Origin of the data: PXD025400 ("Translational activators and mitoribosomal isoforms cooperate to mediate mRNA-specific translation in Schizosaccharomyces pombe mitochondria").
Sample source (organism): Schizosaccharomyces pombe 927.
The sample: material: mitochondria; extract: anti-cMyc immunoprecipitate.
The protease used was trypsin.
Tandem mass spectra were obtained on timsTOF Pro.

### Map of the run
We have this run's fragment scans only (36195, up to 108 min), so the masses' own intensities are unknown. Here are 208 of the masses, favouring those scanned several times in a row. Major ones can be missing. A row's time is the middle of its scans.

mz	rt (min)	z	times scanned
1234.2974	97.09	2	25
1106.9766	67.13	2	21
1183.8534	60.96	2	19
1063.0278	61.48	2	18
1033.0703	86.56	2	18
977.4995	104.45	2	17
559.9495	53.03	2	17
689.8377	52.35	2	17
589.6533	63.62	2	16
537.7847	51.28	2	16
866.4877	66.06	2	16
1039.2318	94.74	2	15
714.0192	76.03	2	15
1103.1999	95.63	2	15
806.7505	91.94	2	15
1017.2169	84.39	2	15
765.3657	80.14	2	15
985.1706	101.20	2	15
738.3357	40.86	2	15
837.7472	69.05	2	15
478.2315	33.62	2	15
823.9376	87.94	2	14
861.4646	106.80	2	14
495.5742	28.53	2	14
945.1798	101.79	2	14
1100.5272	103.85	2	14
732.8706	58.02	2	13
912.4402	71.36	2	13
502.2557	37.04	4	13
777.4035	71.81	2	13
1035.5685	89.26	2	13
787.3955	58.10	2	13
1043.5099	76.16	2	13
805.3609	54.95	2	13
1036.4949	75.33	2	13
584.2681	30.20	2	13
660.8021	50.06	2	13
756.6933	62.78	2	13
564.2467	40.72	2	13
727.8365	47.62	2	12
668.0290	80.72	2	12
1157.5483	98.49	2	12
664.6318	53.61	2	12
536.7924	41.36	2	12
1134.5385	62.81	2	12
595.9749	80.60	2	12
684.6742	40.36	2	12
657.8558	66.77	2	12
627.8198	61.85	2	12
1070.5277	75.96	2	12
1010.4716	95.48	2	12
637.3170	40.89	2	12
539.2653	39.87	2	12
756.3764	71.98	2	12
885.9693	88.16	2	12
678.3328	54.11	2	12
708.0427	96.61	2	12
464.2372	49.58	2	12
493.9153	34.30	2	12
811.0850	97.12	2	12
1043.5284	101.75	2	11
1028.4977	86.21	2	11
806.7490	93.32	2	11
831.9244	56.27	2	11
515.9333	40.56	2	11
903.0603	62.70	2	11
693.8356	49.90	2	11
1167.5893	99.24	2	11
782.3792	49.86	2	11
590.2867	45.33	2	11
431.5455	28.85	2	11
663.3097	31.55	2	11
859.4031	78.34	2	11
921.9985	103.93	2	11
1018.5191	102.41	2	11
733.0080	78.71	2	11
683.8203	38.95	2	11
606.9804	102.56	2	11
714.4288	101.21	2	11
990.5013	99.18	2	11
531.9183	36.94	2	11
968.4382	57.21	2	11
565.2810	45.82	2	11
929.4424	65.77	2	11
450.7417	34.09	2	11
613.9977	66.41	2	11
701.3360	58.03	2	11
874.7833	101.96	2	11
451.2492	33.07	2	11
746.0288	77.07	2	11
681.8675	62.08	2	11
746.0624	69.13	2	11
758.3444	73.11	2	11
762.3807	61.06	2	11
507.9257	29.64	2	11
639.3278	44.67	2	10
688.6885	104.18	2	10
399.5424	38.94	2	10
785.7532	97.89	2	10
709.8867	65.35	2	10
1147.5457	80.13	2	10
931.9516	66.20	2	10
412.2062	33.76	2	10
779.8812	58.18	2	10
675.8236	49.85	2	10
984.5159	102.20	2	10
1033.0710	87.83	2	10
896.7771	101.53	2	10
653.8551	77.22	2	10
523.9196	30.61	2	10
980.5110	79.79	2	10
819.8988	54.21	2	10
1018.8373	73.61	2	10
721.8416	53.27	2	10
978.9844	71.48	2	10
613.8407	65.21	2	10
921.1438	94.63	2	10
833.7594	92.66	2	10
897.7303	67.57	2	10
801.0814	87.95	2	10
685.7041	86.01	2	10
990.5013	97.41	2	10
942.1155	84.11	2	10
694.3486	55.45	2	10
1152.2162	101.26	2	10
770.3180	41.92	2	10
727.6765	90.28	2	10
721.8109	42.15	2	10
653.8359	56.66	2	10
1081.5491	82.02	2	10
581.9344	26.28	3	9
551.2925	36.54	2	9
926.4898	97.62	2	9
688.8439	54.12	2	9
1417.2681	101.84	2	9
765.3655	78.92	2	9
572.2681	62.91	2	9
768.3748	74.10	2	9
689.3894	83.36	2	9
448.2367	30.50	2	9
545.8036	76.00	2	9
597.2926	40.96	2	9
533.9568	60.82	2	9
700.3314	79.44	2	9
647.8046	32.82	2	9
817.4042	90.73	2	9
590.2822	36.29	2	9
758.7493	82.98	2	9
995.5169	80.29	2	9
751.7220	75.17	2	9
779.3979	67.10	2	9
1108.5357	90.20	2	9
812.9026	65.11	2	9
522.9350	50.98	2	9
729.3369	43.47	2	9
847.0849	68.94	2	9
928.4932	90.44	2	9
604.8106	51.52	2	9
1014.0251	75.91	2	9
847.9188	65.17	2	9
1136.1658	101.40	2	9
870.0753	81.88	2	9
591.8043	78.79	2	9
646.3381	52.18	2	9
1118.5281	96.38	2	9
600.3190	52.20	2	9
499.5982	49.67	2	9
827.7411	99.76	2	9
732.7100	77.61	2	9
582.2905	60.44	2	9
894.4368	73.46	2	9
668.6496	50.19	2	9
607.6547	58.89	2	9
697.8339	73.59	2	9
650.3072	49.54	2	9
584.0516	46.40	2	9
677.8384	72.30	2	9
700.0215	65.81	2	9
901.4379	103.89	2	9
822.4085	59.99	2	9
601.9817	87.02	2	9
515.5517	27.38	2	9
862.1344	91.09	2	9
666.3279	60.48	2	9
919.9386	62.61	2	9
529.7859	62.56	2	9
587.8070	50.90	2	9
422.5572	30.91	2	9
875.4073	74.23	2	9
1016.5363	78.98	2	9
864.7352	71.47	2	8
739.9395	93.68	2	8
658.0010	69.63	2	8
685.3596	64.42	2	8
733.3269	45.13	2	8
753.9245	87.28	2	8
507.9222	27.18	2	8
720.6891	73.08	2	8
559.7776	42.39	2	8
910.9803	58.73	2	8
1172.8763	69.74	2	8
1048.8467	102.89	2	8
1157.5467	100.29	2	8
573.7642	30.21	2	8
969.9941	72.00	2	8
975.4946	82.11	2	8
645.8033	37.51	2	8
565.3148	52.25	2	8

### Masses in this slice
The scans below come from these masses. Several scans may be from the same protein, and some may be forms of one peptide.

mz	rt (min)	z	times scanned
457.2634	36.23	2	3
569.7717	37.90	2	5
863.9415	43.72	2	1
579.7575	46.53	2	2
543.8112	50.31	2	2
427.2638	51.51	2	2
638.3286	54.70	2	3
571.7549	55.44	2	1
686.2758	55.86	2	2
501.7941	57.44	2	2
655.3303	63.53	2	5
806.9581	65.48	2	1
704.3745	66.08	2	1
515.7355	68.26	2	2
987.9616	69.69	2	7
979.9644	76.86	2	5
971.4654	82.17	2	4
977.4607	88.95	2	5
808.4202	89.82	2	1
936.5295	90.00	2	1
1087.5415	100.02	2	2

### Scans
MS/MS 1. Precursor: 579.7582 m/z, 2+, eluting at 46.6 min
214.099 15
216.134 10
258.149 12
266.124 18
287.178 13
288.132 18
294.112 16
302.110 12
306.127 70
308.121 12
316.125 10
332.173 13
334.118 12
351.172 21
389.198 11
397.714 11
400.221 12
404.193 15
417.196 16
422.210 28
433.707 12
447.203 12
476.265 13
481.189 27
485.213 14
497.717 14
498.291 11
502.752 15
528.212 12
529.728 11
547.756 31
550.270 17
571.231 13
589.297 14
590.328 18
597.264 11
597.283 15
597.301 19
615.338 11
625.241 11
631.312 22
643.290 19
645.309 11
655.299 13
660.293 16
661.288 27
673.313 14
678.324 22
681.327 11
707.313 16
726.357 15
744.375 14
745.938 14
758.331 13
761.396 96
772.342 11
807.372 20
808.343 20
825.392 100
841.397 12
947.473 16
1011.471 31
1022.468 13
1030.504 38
Peak labels: 351.17 = y3 +M[+15.9949]GK, 422.21 = y4 +A, 550.27 = y5 +Q, 678.32 = y6 +Q, 825.39 = y7 +F, 1011.47 = y8 +W, 334.12 = b2 +M[+15.9949]W, 481.19 = b3 +F, 808.34 = b6 +QQA, 404.19 = y4-H2O, 761.40 = y7-CH4SO, 947.47 = y8-CH4SO, 673.31 = b5-CH4SO, 306.13 = a2, 547.76 = prec-CH4SO++
Rank 1: M[+15.9949]WFQQAM[+15.9949]GK, probability 99%

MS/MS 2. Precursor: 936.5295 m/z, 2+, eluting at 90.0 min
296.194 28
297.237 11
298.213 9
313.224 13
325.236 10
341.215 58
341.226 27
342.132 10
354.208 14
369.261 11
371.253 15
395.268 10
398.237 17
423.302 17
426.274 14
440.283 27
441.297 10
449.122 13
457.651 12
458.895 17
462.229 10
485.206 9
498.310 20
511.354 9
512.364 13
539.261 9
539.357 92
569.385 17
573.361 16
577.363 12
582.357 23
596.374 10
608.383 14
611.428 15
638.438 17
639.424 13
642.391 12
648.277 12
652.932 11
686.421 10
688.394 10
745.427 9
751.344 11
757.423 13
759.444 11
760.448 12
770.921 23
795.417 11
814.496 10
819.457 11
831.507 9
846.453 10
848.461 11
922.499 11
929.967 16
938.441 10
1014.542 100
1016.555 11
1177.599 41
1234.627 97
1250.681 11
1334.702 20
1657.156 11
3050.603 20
Peak labels: 686.42 = y6, 846.45 = y7 +C[+57.0215], 1014.54 = y9 +PA, 1177.60 = y10 +Y, 1234.63 = y11 +G, 341.22 = b4, 440.28 = b5 +V, 539.36 = b6 +V, 313.22 = a4, 298.21 = VVV internal
Rank 1: GIAVVVVGYPAC[+57.0215]PLLTSR, probability 90%

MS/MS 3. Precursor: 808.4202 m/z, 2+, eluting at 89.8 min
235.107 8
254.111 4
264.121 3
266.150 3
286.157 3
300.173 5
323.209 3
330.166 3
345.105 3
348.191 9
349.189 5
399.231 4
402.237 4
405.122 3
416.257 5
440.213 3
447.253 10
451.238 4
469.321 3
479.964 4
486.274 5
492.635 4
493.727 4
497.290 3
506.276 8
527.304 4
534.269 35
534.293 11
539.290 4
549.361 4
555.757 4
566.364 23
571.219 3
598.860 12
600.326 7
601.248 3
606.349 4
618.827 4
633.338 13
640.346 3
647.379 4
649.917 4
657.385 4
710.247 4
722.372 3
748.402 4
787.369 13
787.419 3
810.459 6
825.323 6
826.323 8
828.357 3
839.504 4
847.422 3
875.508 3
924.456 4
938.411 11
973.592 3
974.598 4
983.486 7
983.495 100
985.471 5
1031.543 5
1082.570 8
Peak labels: 787.37 = y6, 983.50 = y8 +PV, 1082.57 = y9 +V, 235.11 = b2 +SF, 348.19 = b3 +L, 534.27 = b4 +W, 633.34 = b5 +V, 506.28 = a4
Rank 1: SFLWVPVSQYAYR, probability 90%

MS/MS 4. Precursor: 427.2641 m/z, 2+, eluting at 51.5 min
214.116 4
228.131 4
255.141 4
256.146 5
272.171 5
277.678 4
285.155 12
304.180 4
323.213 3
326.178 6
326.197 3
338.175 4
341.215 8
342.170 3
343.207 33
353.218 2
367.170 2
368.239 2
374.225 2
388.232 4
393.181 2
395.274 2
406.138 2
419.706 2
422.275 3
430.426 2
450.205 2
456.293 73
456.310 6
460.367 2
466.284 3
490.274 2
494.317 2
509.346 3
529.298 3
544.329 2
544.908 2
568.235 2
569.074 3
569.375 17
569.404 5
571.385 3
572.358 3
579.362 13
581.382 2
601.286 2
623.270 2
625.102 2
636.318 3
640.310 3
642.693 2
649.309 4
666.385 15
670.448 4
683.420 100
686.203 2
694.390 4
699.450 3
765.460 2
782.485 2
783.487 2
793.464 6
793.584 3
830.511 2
Peak labels: 272.17 = y2 +PR, 343.21 = y3 +A, 456.29 = y4 +L, 569.38 = y5 +I, 683.42 = y6 +N, 782.49 = y7 +V, 285.16 = b3 +AVN, 255.14 = y2-NH3, 326.18 = y3-NH3, 666.39 = y6-NH3, 765.46 = y7-NH3, 341.22 = NIL internal
Rank 1: AVNILAPR, probability 99%

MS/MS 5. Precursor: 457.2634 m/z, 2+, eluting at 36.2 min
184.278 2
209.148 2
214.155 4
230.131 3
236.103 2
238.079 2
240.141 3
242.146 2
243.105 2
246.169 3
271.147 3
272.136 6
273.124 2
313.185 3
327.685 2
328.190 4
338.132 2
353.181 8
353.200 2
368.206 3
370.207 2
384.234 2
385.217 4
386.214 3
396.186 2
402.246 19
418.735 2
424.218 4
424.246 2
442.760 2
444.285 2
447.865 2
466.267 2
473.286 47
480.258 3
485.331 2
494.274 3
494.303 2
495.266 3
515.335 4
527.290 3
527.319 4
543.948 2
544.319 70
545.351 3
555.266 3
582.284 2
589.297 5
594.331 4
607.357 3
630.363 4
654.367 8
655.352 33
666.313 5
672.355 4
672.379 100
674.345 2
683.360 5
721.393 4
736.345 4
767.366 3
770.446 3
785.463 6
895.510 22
Peak labels: 402.25 = y3 +LNR, 473.29 = y4 +A, 544.32 = y5 +A, 672.38 = y6 +Q, 785.46 = y7 +I, 242.15 = b2 +QI, 370.21 = b3 +Q, 272.14 = y2-NH3, 384.23 = y3-H2O, 385.22 = y3-NH3, 527.29 = y5-NH3, 655.35 = y6-NH3, 353.18 = b3-NH3, 424.22 = b4-NH3, 494.27 = b5-H2O, 607.36 = b6-H2O, 721.39 = b7-H2O, 214.16 = a2, 313.19 = IQA internal
Rank 1: QIQAALNR, probability 99%

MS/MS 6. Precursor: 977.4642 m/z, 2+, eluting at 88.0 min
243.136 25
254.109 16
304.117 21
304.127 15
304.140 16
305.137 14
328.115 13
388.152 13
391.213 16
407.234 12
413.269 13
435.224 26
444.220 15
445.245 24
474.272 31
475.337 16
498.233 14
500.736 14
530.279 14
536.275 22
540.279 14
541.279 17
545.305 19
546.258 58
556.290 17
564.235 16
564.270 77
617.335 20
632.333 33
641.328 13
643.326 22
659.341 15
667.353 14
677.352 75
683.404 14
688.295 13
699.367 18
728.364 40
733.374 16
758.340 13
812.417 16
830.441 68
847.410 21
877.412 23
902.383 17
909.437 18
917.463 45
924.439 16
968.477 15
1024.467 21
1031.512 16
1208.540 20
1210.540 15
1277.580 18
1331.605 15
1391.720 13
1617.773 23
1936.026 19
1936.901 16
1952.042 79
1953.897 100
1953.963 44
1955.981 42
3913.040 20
Peak labels: 474.27 = y4, 545.31 = y5 +A, 632.33 = y6 +S, 733.37 = y7 +T, 830.44 = y8 +P, 917.46 = y9 +S, 1031.51 = y10 +N, 1277.58 = y12 +MD, 435.22 = b4, 564.27 = b5 +E, 677.35 = b6 +I, 812.42 = y8-H2O, 304.13 = b3-H2O, 546.26 = b5-H2O, 659.34 = b6-H2O, 536.28 = a5, 968.48 = prec-H2O++
Rank 1: SSFLEIMDNSPTSAGLER, probability 99%

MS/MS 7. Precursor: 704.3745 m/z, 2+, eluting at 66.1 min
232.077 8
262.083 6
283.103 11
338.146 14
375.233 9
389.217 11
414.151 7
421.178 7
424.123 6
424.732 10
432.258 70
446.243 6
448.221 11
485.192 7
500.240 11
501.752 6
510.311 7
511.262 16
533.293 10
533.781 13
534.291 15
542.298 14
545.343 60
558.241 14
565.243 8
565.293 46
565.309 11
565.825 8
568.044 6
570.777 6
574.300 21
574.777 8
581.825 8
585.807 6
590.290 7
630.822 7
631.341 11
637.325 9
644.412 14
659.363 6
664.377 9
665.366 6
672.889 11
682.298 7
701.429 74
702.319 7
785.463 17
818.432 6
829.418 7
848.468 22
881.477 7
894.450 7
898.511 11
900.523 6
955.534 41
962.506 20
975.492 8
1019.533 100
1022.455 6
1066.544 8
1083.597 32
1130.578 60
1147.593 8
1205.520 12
Peak labels: 375.23 = y3 +SLR, 432.26 = y4 +G, 545.34 = y5 +I, 644.41 = y6 +V, 701.43 = y7 +G, 848.47 = y8 +M[+15.9949], 424.73 = y8++, 962.51 = y9 +N, 1019.53 = y10 +G, 1147.59 = y11 +Q, 574.30 = y11++, 389.22 = b3 +FLQ, 446.24 = b4 +G, 898.51 = y9-CH4SO, 955.53 = y10-CH4SO, 501.75 = y10-NH3++, 1083.60 = y11-CH4SO, 1130.58 = y11-NH3, 542.30 = y11-CH4SO++, 565.29 = y11-H2O++
Rank 1: FLQGNM[+15.9949]GVIGSLR, probability 99%

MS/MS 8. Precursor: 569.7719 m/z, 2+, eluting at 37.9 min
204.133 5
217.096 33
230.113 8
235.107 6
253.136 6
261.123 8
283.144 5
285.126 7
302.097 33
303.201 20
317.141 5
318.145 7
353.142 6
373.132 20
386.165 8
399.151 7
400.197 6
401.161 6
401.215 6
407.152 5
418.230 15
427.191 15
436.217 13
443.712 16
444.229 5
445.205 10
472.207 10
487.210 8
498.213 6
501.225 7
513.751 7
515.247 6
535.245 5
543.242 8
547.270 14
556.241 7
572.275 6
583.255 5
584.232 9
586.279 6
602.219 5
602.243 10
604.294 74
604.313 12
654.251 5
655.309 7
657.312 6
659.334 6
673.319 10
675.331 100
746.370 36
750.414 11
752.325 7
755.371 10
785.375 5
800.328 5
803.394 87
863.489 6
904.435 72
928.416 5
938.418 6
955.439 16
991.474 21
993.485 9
Peak labels: 204.13 = y2 +GK, 303.20 = y3 +V, 418.23 = y4 +D, 547.27 = y5 +E, 604.29 = y6 +G, 675.33 = y7 +A, 746.37 = y8 +A, 803.39 = y9 +G, 904.44 = y10 +T, 991.47 = y11 +S, 235.11 = b2 +FS, 535.25 = b6, 586.28 = y6-H2O, 657.31 = y7-H2O, 785.38 = y9-H2O, 443.71 = y10-H2O++, 217.10 = b2-H2O, 318.15 = b3-H2O, 230.11 = TGA internal, 302.10 = GED internal, 373.13 = AGED internal
Rank 1: FSTGAAGEDVGK, probability 99%

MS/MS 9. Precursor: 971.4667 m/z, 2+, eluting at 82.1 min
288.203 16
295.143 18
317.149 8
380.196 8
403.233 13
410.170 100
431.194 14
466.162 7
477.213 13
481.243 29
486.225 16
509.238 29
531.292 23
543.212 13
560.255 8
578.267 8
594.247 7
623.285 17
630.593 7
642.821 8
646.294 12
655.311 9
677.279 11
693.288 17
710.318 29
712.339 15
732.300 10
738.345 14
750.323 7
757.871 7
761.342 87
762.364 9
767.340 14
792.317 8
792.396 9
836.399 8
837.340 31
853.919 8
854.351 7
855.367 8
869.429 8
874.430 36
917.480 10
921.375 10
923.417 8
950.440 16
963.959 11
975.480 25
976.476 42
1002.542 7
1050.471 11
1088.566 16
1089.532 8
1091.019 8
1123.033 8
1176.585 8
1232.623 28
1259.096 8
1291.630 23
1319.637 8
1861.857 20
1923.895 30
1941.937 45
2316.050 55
Peak labels: 288.20 = y2 +IR, 403.23 = y3 +D, 531.29 = y4 +Q, 761.34 = y6 +DD, 874.43 = y7 +I, 975.48 = y8 +T, 1088.57 = y9 +I, 1232.62 = y11 +GS, 1319.64 = y12 +S, 295.14 = b2 +FF, 410.17 = b3 +D, 509.24 = b4 +V, 623.29 = b5 +N, 710.32 = b6 +S, 767.34 = b7 +G, 757.87 = y14-H2O++, 693.29 = b6-NH3, 750.32 = b7-NH3, 837.34 = b8-NH3, 950.44 = b9-NH3, 1050.47 = b10-H2O, 481.24 = a4, 1941.94 = prec
Rank 1: FFDVNSGSITIDDQDIR, probability 99%

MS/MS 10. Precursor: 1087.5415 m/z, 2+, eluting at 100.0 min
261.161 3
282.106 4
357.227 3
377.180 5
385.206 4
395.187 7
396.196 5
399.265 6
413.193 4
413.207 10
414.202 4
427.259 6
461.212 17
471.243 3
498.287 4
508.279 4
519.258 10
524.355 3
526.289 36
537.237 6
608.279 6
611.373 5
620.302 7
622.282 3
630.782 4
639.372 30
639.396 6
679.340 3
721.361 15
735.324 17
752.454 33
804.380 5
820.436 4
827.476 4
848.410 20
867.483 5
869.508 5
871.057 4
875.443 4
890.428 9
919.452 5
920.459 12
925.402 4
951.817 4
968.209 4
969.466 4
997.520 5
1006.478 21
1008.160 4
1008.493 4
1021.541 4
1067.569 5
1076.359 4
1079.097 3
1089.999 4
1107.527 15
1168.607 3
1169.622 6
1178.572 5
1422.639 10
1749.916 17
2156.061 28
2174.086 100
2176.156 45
Peak labels: 519.26 = y4, 620.30 = y5 +T, 735.32 = y6 +D, 848.41 = y7 +L, 919.45 = y8 +A, 1006.48 = y9 +S, 1107.53 = y10 +T, 1178.57 = y11 +A, 1422.64 = y13 +DE, 413.21 = b4, 526.29 = b5 +I, 639.37 = b6 +L, 752.45 = b7 +L, 867.48 = b8 +D, 1067.57 = b10 +EA, 1168.61 = b11 +T, 282.11 = b3-H2O, 395.19 = b4-H2O, 508.28 = b5-H2O, 385.21 = a4, 2174.09 = prec, 471.24 = LLDE internal
Rank 1: DPSIILLDEATSALDTNTER, probability 99%

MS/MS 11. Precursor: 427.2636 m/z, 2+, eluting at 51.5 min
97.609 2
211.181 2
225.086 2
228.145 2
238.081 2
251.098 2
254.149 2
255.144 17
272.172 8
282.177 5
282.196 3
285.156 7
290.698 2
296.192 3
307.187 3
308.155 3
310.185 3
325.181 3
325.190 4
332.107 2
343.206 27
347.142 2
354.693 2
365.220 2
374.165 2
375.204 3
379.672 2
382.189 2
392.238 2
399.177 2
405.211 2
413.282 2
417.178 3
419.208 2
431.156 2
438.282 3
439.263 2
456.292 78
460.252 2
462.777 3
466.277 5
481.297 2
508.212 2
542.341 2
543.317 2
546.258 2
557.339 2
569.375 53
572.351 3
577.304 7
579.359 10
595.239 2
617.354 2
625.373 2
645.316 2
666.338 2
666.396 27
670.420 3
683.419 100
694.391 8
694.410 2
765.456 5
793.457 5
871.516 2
The same precursor as scan 4 and at about the same time. Shared peaks include scan 4's b3, y2, y3, y4, y5 and y6.
Peak labels: 272.17 = y2 +PR, 343.21 = y3 +A, 456.29 = y4 +L, 569.38 = y5 +I, 683.42 = y6 +N, 285.16 = b3 +AVN, 255.14 = y2-NH3, 438.28 = y4-H2O, 439.26 = y4-NH3, 666.40 = y6-NH3, 765.46 = y7-NH3
Rank 1: AVNILAPR, probability 99%

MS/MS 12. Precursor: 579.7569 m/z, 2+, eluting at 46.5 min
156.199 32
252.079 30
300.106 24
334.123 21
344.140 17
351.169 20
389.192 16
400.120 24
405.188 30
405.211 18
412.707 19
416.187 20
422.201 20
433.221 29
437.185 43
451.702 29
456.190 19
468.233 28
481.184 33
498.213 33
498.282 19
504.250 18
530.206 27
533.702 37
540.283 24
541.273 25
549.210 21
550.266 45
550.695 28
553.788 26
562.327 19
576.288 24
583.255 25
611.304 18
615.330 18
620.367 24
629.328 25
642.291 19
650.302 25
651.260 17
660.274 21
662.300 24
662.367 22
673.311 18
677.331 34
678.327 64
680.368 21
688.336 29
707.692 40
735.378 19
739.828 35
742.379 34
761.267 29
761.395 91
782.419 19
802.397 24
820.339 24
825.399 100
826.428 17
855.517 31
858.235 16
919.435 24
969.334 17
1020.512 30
Same precursor as scan 1 and at about the same time. Recurring here: that scan's b2, b3, y3, y4, y5, y6 and y7.
Peak labels: 351.17 = y3 +M[+15.9949]GK, 422.20 = y4 +A, 550.27 = y5 +Q, 678.33 = y6 +Q, 825.40 = y7 +F, 334.12 = b2 +M[+15.9949]W, 481.18 = b3 +F, 761.40 = y7-CH4SO, 673.31 = b5-CH4SO
Rank 1: M[+15.9949]WFQQAM[+15.9949]GK, probability 99%

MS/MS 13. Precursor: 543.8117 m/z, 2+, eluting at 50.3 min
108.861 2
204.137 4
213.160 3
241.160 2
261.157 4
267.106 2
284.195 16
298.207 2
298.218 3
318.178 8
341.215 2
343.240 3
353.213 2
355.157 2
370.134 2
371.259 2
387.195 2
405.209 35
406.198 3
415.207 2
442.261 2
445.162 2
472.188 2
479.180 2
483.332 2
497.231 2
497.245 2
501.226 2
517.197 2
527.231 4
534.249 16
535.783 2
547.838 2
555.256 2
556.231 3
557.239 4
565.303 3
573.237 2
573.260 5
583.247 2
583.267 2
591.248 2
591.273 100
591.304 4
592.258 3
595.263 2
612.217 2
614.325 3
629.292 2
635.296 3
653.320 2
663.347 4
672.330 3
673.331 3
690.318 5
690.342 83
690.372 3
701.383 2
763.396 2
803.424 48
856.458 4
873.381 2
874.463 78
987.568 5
Peak labels: 204.14 = y2 +GK, 261.16 = y3 +G, 318.18 = y4 +G, 405.21 = y5 +S, 534.25 = y6 +E, 591.27 = y7 +G, 690.34 = y8 +V, 803.42 = y9 +L, 874.46 = y10 +A, 213.16 = b2 +VI, 284.20 = b3 +A, 387.20 = y5-H2O, 573.26 = y7-H2O, 672.33 = y8-H2O, 856.46 = y10-H2O
Rank 1: VIALVGESGGGK, probability 99%

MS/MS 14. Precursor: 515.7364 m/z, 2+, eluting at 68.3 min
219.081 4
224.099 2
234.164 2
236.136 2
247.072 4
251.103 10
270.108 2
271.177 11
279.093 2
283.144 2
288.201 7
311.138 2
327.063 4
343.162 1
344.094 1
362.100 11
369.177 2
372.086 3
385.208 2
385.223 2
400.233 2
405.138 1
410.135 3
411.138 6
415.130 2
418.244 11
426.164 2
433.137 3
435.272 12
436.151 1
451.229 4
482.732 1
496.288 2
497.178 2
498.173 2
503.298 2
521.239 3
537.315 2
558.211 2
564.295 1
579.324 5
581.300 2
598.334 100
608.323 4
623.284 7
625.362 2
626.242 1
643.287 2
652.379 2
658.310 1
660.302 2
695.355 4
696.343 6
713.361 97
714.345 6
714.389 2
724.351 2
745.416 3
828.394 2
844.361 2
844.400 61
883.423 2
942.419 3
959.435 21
Peak labels: 288.20 = y2 +LR, 435.27 = y3 +F, 598.33 = y4 +Y, 713.36 = y5 +D, 844.40 = y6 +M, 959.44 = y7 +D, 433.14 = b4, 271.18 = y2-NH3, 418.24 = y3-NH3, 581.30 = y4-NH3, 695.36 = y5-H2O, 696.34 = y5-NH3, 415.13 = b4-H2O, 219.08 = DM-CO internal, 247.07 = DM internal, 283.14 = YF-CO internal, 311.14 = YF internal, 362.10 = DMD internal, 410.14 = MDY internal, 426.16 = DYF internal
Rank 1: ADMDYFLR, probability 99%

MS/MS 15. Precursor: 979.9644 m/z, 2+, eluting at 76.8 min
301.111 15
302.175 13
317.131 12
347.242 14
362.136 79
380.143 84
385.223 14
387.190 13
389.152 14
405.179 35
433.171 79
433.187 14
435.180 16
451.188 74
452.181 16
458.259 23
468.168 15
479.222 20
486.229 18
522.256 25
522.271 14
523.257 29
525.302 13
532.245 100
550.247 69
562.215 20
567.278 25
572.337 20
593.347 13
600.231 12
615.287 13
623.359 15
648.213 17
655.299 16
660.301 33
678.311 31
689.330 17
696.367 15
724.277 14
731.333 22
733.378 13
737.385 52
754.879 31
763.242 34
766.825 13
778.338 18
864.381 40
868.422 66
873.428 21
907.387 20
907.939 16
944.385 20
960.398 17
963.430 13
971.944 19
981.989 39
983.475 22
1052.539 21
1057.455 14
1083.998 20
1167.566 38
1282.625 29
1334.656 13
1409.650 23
Peak labels: 737.39 = y6, 868.42 = y7 +M, 1052.54 = y9 +AI, 1167.57 = y10 +D, 1409.65 = y12 +QN, 754.88 = y13++ +V, 380.14 = b3 +ESY, 451.19 = b4 +A, 550.25 = b5 +V, 678.31 = b6 +Q, 907.39 = b8 +ND, 458.26 = y4-H2O, 362.14 = b3-H2O, 433.17 = b4-H2O, 532.25 = b5-H2O, 660.30 = b6-H2O, 960.40 = b9-H2O, 522.26 = a5, 301.11 = NDA internal
Rank 1: ESYAVQNDAIMNFETVK, probability 99%

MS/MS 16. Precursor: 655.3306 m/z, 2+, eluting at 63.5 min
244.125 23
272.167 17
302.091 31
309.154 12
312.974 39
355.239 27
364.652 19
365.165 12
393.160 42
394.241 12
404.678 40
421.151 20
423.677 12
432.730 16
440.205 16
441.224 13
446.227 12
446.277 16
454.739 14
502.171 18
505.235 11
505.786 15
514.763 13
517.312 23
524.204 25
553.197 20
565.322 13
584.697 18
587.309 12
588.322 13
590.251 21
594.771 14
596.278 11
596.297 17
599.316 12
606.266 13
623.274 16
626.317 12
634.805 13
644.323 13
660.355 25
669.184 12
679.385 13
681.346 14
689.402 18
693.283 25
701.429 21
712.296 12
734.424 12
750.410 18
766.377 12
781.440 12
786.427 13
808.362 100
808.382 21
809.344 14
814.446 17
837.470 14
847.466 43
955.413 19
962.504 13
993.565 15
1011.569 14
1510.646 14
Peak labels: 596.28 = y5, 808.36 = y7 +PD, 404.68 = y7++, 955.41 = y8 +F, 355.24 = b3 +ILQ, 693.28 = y6-H2O
Rank 1: ILQFPDGYNSR, probability 90%

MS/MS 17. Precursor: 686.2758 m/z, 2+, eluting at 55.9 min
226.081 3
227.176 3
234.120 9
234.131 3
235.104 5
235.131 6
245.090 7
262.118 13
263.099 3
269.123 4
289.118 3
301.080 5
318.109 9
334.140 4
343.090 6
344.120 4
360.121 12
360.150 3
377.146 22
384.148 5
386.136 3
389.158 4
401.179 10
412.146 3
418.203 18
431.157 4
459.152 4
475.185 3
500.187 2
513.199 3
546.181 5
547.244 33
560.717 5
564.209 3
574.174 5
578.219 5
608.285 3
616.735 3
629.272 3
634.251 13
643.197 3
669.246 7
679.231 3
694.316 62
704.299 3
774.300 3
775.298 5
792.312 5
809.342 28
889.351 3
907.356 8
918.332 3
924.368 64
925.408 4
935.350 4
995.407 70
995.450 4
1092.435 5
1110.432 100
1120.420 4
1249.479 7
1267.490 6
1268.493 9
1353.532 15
Peak labels: 418.20 = y3 +NER, 547.24 = y4 +E, 694.32 = y5 +F, 809.34 = y6 +D, 924.37 = y7 +D, 995.41 = y8 +A, 1110.43 = y9 +D, 262.12 = b2 +NF, 377.15 = b3 +D, 401.18 = y3-NH3, 792.31 = y6-NH3, 245.09 = b2-NH3, 360.12 = b3-NH3, 431.16 = b4-NH3, 546.18 = b5-NH3, 334.14 = FDA internal
Rank 1: NFDADDFENER, probability 99%

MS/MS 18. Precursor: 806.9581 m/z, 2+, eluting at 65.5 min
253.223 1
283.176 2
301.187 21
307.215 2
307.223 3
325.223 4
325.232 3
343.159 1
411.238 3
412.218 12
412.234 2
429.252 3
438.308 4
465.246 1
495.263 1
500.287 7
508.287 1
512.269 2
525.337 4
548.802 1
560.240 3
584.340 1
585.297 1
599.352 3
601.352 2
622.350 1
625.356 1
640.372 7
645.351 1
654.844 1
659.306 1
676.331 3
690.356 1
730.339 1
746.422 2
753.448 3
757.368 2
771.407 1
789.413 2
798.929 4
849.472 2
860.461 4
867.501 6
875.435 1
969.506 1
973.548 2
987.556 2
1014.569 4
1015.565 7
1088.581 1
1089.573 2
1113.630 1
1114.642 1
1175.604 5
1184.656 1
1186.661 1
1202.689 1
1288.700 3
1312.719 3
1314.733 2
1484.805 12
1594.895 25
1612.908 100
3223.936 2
Peak labels: 301.19 = y3 +PGK, 429.25 = y4 +Q, 500.29 = y5 +A, 599.35 = y6 +V, 746.42 = y7 +F, 860.46 = y8 +N, 973.55 = y9 +I, 1088.58 = y10 +D, 1175.60 = y11 +S, 1288.70 = y12 +L, 1484.81 = y14 +PV, 325.22 = b3 +KPV, 438.31 = b4 +L, 525.34 = b5 +S, 640.37 = b6 +D, 753.45 = b7 +I, 867.50 = b8 +N, 1014.57 = b9 +F, 1113.63 = b10 +V, 1184.66 = b11 +A, 1312.72 = b12 +Q, 283.18 = y3-H2O, 411.24 = y4-H2O, 412.22 = y4-NH3, 307.22 = b3-H2O, 622.35 = b6-H2O, 849.47 = b8-H2O, 548.80 = b10-NH3++, 1612.91 = prec, 343.16 = DIN internal, 512.27 = PVLSD internal, 625.36 = PVLSDI internal, 1114.64 = b10 13C
Rank 1: KPVLSDINFVAQPGK, probability 99%

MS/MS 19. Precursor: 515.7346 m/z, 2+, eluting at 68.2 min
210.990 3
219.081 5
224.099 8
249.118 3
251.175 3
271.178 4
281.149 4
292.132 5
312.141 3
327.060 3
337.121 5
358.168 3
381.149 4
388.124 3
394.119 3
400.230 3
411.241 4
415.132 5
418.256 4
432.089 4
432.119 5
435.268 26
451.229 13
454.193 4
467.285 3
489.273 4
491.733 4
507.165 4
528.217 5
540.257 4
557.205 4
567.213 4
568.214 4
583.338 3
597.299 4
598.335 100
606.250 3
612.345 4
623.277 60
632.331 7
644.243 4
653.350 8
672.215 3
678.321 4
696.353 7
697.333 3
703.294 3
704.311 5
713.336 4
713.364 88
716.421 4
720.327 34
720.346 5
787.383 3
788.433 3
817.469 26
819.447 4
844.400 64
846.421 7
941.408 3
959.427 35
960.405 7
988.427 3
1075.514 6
Same precursor as scan 14 and at about the same time. Recurring here: that scan's y3, y4, y5, y6 and y7.
Peak labels: 435.27 = y3 +FLR, 598.34 = y4 +Y, 713.36 = y5 +D, 844.40 = y6 +M, 959.43 = y7 +D, 271.18 = y2-NH3, 941.41 = y7-H2O, 415.13 = b4-H2O, 557.21 = MDYF internal
Rank 1: ADMDYFLR, probability 99%

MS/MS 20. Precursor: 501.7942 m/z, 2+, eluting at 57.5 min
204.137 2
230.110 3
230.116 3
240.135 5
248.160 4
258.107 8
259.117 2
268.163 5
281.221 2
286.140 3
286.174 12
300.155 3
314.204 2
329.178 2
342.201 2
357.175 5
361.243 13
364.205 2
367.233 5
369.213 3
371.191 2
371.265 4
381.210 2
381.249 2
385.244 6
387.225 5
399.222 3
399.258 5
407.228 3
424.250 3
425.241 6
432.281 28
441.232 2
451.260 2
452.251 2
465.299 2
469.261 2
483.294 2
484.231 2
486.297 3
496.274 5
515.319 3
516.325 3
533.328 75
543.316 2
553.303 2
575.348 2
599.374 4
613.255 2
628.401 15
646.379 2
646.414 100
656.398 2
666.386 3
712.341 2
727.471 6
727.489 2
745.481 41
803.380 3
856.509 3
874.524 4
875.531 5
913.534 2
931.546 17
Peak labels: 248.16 = y2 +TK, 361.24 = y3 +L, 432.28 = y4 +A, 533.33 = y5 +T, 646.41 = y6 +L, 745.48 = y7 +V, 874.52 = y8 +E, 931.55 = y9 +G, 258.11 = b3 +AGE, 357.18 = b4 +V, 515.32 = y5-H2O, 628.40 = y6-H2O, 727.47 = y7-H2O, 856.51 = y8-H2O, 913.53 = y9-H2O, 452.25 = b5-H2O, 230.12 = a3, 268.16 = LTA-H2O internal, 286.14 = GEV internal, 286.17 = LTA internal, 314.20 = VLT internal, 342.20 = EVL internal, 385.24 = VLTA internal, 387.23 = TALT internal, 399.22 = GEVL internal, 399.26 = LTAL internal
Rank 1: AGEVLTALTK, probability 99%

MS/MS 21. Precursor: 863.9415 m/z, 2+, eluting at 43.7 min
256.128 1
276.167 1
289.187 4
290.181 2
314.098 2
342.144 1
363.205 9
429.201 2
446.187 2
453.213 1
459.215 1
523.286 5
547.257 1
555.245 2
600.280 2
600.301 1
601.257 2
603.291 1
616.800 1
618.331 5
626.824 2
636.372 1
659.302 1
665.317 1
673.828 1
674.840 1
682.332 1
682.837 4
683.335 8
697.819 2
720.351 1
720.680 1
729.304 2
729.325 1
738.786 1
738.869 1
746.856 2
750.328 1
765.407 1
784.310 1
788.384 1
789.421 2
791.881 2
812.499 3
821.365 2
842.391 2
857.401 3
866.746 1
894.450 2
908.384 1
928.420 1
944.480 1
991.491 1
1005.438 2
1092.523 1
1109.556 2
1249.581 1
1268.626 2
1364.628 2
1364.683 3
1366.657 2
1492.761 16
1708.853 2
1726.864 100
Peak labels: 289.19 = y3 +AAK, 523.29 = y5 +YA, 636.37 = y6 +I, 765.41 = y7 +E, 894.45 = y8 +E, 1109.56 = y10 +TN, 1364.68 = y13 +PSA, 682.84 = y13++, 1492.76 = y14 +K, 363.21 = b3 +YAK, 618.33 = b6 +PSA, 991.49 = y9-NH3, 1092.52 = y10-NH3, 1249.58 = y12-H2O, 673.83 = y13-H2O++, 746.86 = b14-NH3++, 1726.86 = prec, 256.13 = PSA internal
Rank 1: YAKPSATNEEIYAAAK, probability 99%

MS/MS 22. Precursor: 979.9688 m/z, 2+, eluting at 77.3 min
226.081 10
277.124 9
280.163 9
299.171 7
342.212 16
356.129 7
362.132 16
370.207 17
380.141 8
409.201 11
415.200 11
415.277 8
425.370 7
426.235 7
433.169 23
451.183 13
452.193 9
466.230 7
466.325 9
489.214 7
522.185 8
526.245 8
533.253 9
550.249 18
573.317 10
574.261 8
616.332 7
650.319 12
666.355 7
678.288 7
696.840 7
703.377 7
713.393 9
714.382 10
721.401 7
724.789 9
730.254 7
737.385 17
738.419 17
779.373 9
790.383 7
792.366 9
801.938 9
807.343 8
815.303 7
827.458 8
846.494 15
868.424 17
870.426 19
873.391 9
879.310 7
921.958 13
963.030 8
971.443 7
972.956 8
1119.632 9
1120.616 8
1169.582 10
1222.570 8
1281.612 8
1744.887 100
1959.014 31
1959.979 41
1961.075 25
Same precursor as scan 15. Recurring here: scan 15's b3, b4, b5, y6 and y7.
Peak labels: 737.39 = y6, 868.42 = y7 +M, 1281.61 = y11, 790.38 = y14++ +AVQ, 380.14 = b3 +ESY, 451.18 = b4 +A, 550.25 = b5 +V, 792.37 = b7 +QN, 696.84 = y12-NH3++, 362.13 = b3-H2O, 433.17 = b4-H2O, 971.44 = prec-NH3++
Rank 1: ESYAVQNDAIMNFETVK, probability 90%

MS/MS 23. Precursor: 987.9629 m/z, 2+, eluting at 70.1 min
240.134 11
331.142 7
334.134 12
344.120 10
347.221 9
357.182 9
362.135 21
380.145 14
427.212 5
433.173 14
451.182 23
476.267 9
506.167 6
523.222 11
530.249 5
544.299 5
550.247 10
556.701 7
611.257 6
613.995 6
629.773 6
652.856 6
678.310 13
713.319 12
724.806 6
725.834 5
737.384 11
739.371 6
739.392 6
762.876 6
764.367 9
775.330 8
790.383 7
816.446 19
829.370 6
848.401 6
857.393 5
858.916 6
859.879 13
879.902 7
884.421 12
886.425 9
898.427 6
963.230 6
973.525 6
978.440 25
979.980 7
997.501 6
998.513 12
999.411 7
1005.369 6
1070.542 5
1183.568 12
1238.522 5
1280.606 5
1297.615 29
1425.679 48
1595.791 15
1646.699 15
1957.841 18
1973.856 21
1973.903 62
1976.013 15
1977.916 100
Against scan 22, this peptide measures about 15.99 Da heavier. Shared peaks include scan 22's b3, b4, b5 and y6. Shifted by that mass: that scan's y7 to 884.42, y11 to 1297.62.
Peak labels: 476.27 = y4, 737.38 = y6 +NF, 884.42 = y7 +M[+15.9949], 997.50 = y8 +I, 1183.57 = y10 +DA, 1297.62 = y11 +N, 1425.68 = y12 +Q, 762.88 = y13++ +V, 1595.79 = y14 +A, 380.15 = b3 +ESY, 451.18 = b4 +A, 550.25 = b5 +V, 678.31 = b6 +Q, 1238.52 = b11, 1280.61 = y11-NH3, 362.14 = b3-H2O, 433.17 = b4-H2O, 775.33 = b7-NH3
Rank 1: ESYAVQNDAIM[+15.9949]NFETVK, probability 99%

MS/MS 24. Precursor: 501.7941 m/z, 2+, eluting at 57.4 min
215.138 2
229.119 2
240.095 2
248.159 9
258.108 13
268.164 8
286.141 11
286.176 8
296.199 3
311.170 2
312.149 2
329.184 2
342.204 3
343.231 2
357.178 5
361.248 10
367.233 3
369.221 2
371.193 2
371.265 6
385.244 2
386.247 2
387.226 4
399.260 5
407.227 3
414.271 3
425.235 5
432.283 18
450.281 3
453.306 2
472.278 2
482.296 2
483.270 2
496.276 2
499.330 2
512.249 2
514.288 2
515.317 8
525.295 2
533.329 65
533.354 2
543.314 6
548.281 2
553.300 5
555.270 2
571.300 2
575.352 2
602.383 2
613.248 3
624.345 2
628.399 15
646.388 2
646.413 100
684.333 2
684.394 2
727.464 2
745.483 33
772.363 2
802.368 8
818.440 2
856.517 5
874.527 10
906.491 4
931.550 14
Same precursor as scan 20 and at about the same time. Shared peaks include scan 20's y2, y3, y4, y5, y6, y7, y8 and y9.
Peak labels: 248.16 = y2 +TK, 361.25 = y3 +L, 432.28 = y4 +A, 533.33 = y5 +T, 646.41 = y6 +L, 745.48 = y7 +V, 874.53 = y8 +E, 931.55 = y9 +G, 258.11 = b3 +AGE, 357.18 = b4 +V, 571.30 = b6 +LT, 343.23 = y3-H2O, 414.27 = y4-H2O, 515.32 = y5-H2O, 628.40 = y6-H2O, 727.46 = y7-H2O, 856.52 = y8-H2O, 240.10 = b3-H2O, 553.30 = b6-H2O, 624.35 = b7-H2O, 329.18 = a4, 543.31 = a6, 215.14 = LT internal, 229.12 = EV internal, 268.16 = LTA-H2O internal, 286.14 = GEV internal, 286.18 = LTA internal, 342.20 = EVL internal, 385.24 = VLTA internal, 387.23 = TALT internal, 399.26 = LTAL internal
Rank 1: AGEVLTALTK, probability 99%

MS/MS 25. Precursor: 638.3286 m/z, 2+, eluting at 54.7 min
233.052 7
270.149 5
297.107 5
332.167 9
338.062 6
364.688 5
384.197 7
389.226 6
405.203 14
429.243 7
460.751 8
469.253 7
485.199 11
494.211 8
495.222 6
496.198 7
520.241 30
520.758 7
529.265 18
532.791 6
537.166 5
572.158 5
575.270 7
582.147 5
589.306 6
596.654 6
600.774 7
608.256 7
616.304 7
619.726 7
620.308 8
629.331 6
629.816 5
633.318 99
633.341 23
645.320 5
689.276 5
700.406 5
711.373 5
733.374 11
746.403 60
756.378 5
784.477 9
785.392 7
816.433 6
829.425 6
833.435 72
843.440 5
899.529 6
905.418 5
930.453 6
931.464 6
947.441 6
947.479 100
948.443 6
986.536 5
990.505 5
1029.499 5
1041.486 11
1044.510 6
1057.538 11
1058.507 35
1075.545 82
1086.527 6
Peak labels: 405.20 = y3 +TER, 520.24 = y4 +D, 633.32 = y5 +I, 746.40 = y6 +I, 833.44 = y7 +S, 947.48 = y8 +N, 1075.55 = y9 +Q, 930.45 = y8-NH3, 1057.54 = y9-H2O, 1058.51 = y9-NH3, 529.27 = y9-H2O++, 629.33 = prec-H2O++, 629.82 = prec-NH3++, 931.46 = y8-NH3 13C
Rank 1: SLQNSIIDTER, probability 99%

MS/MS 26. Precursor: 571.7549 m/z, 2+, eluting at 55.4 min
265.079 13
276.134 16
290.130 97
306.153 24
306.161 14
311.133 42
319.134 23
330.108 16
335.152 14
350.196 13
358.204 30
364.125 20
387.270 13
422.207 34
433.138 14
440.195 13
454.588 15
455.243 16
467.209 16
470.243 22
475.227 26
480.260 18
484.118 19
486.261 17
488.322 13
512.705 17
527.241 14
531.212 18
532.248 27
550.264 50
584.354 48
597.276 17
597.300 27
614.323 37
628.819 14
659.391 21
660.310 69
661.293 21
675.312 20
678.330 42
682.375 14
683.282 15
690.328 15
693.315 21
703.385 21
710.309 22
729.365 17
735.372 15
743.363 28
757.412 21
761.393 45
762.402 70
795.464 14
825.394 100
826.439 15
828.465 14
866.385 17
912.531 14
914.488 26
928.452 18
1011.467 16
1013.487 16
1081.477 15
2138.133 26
Against scan 12, this peptide measures about 16.00 Da lighter. Shared peaks include that scan's y4, y5, y6 and y7.
Peak labels: 422.21 = y4, 550.26 = y5 +Q, 678.33 = y6 +Q, 825.39 = y7 +F, 1011.47 = y8 +W, 614.32 = y6-CH4SO, 661.29 = y6-NH3, 761.39 = y7-CH4SO, 290.13 = a2, 475.23 = FQQA internal
Rank 1: MWFQQAM[+15.9949]GK, probability 99%

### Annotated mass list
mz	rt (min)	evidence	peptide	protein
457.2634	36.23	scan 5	QIQAALNR	hmt1
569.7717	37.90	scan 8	FSTGAAGEDVGK	lcb2
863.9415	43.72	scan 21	YAKPSATNEEIYAAAK	hmt1
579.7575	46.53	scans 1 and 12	M[+15.9949]WFQQAM[+15.9949]GK	hmt1
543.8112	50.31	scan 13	VIALVGESGGGK	hmt1
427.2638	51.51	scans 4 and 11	AVNILAPR	hmt1
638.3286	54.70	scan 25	SLQNSIIDTER	hmt1
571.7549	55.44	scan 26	MWFQQAM[+15.9949]GK	hmt1
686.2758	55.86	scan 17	NFDADDFENER	hmt1
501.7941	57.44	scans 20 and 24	AGEVLTALTK	hmt1
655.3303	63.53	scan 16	ILQFPDGYNSR	hmt1
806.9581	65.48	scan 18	KPVLSDINFVAQPGK	hmt1
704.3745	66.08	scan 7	FLQGNM[+15.9949]GVIGSLR	hmt1
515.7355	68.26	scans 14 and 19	ADMDYFLR	lcb2
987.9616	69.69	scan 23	ESYAVQNDAIM[+15.9949]NFETVK	hmt1
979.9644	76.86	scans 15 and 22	ESYAVQNDAIMNFETVK	hmt1
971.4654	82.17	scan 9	FFDVNSGSITIDDQDIR	hmt1
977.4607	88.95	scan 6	SSFLEIMDNSPTSAGLER	lcb2
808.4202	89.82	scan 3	SFLWVPVSQYAYR	hmt1
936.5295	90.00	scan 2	GIAVVVVGYPAC[+57.0215]PLLTSR	lcb2
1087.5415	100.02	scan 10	DPSIILLDEATSALDTNTER	hmt1

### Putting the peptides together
- Scans 1, 3, 4, 5, 7, 9, 10, 11, 12, 13, 15, 16, 17, 18, 20, 21, 22, 23, 24, 25 and 26: 15 peptides of Heavy metal tolerance protein (hmt1, Q02592). These scans cover residues 277-284, 313-338, 361-370, 442-469, 547-557, 597-623, 633-649, 680-695, 703-713, 738-765 and 816-824 of its 830 residues.
- Scans 2, 6, 8, 14 and 19: 4 peptides of Serine palmitoyltransferase 2 (lcb2, Q09925). These scans cover residues 440-457, 509-526, 538-545 and 558-569 of its 603 residues.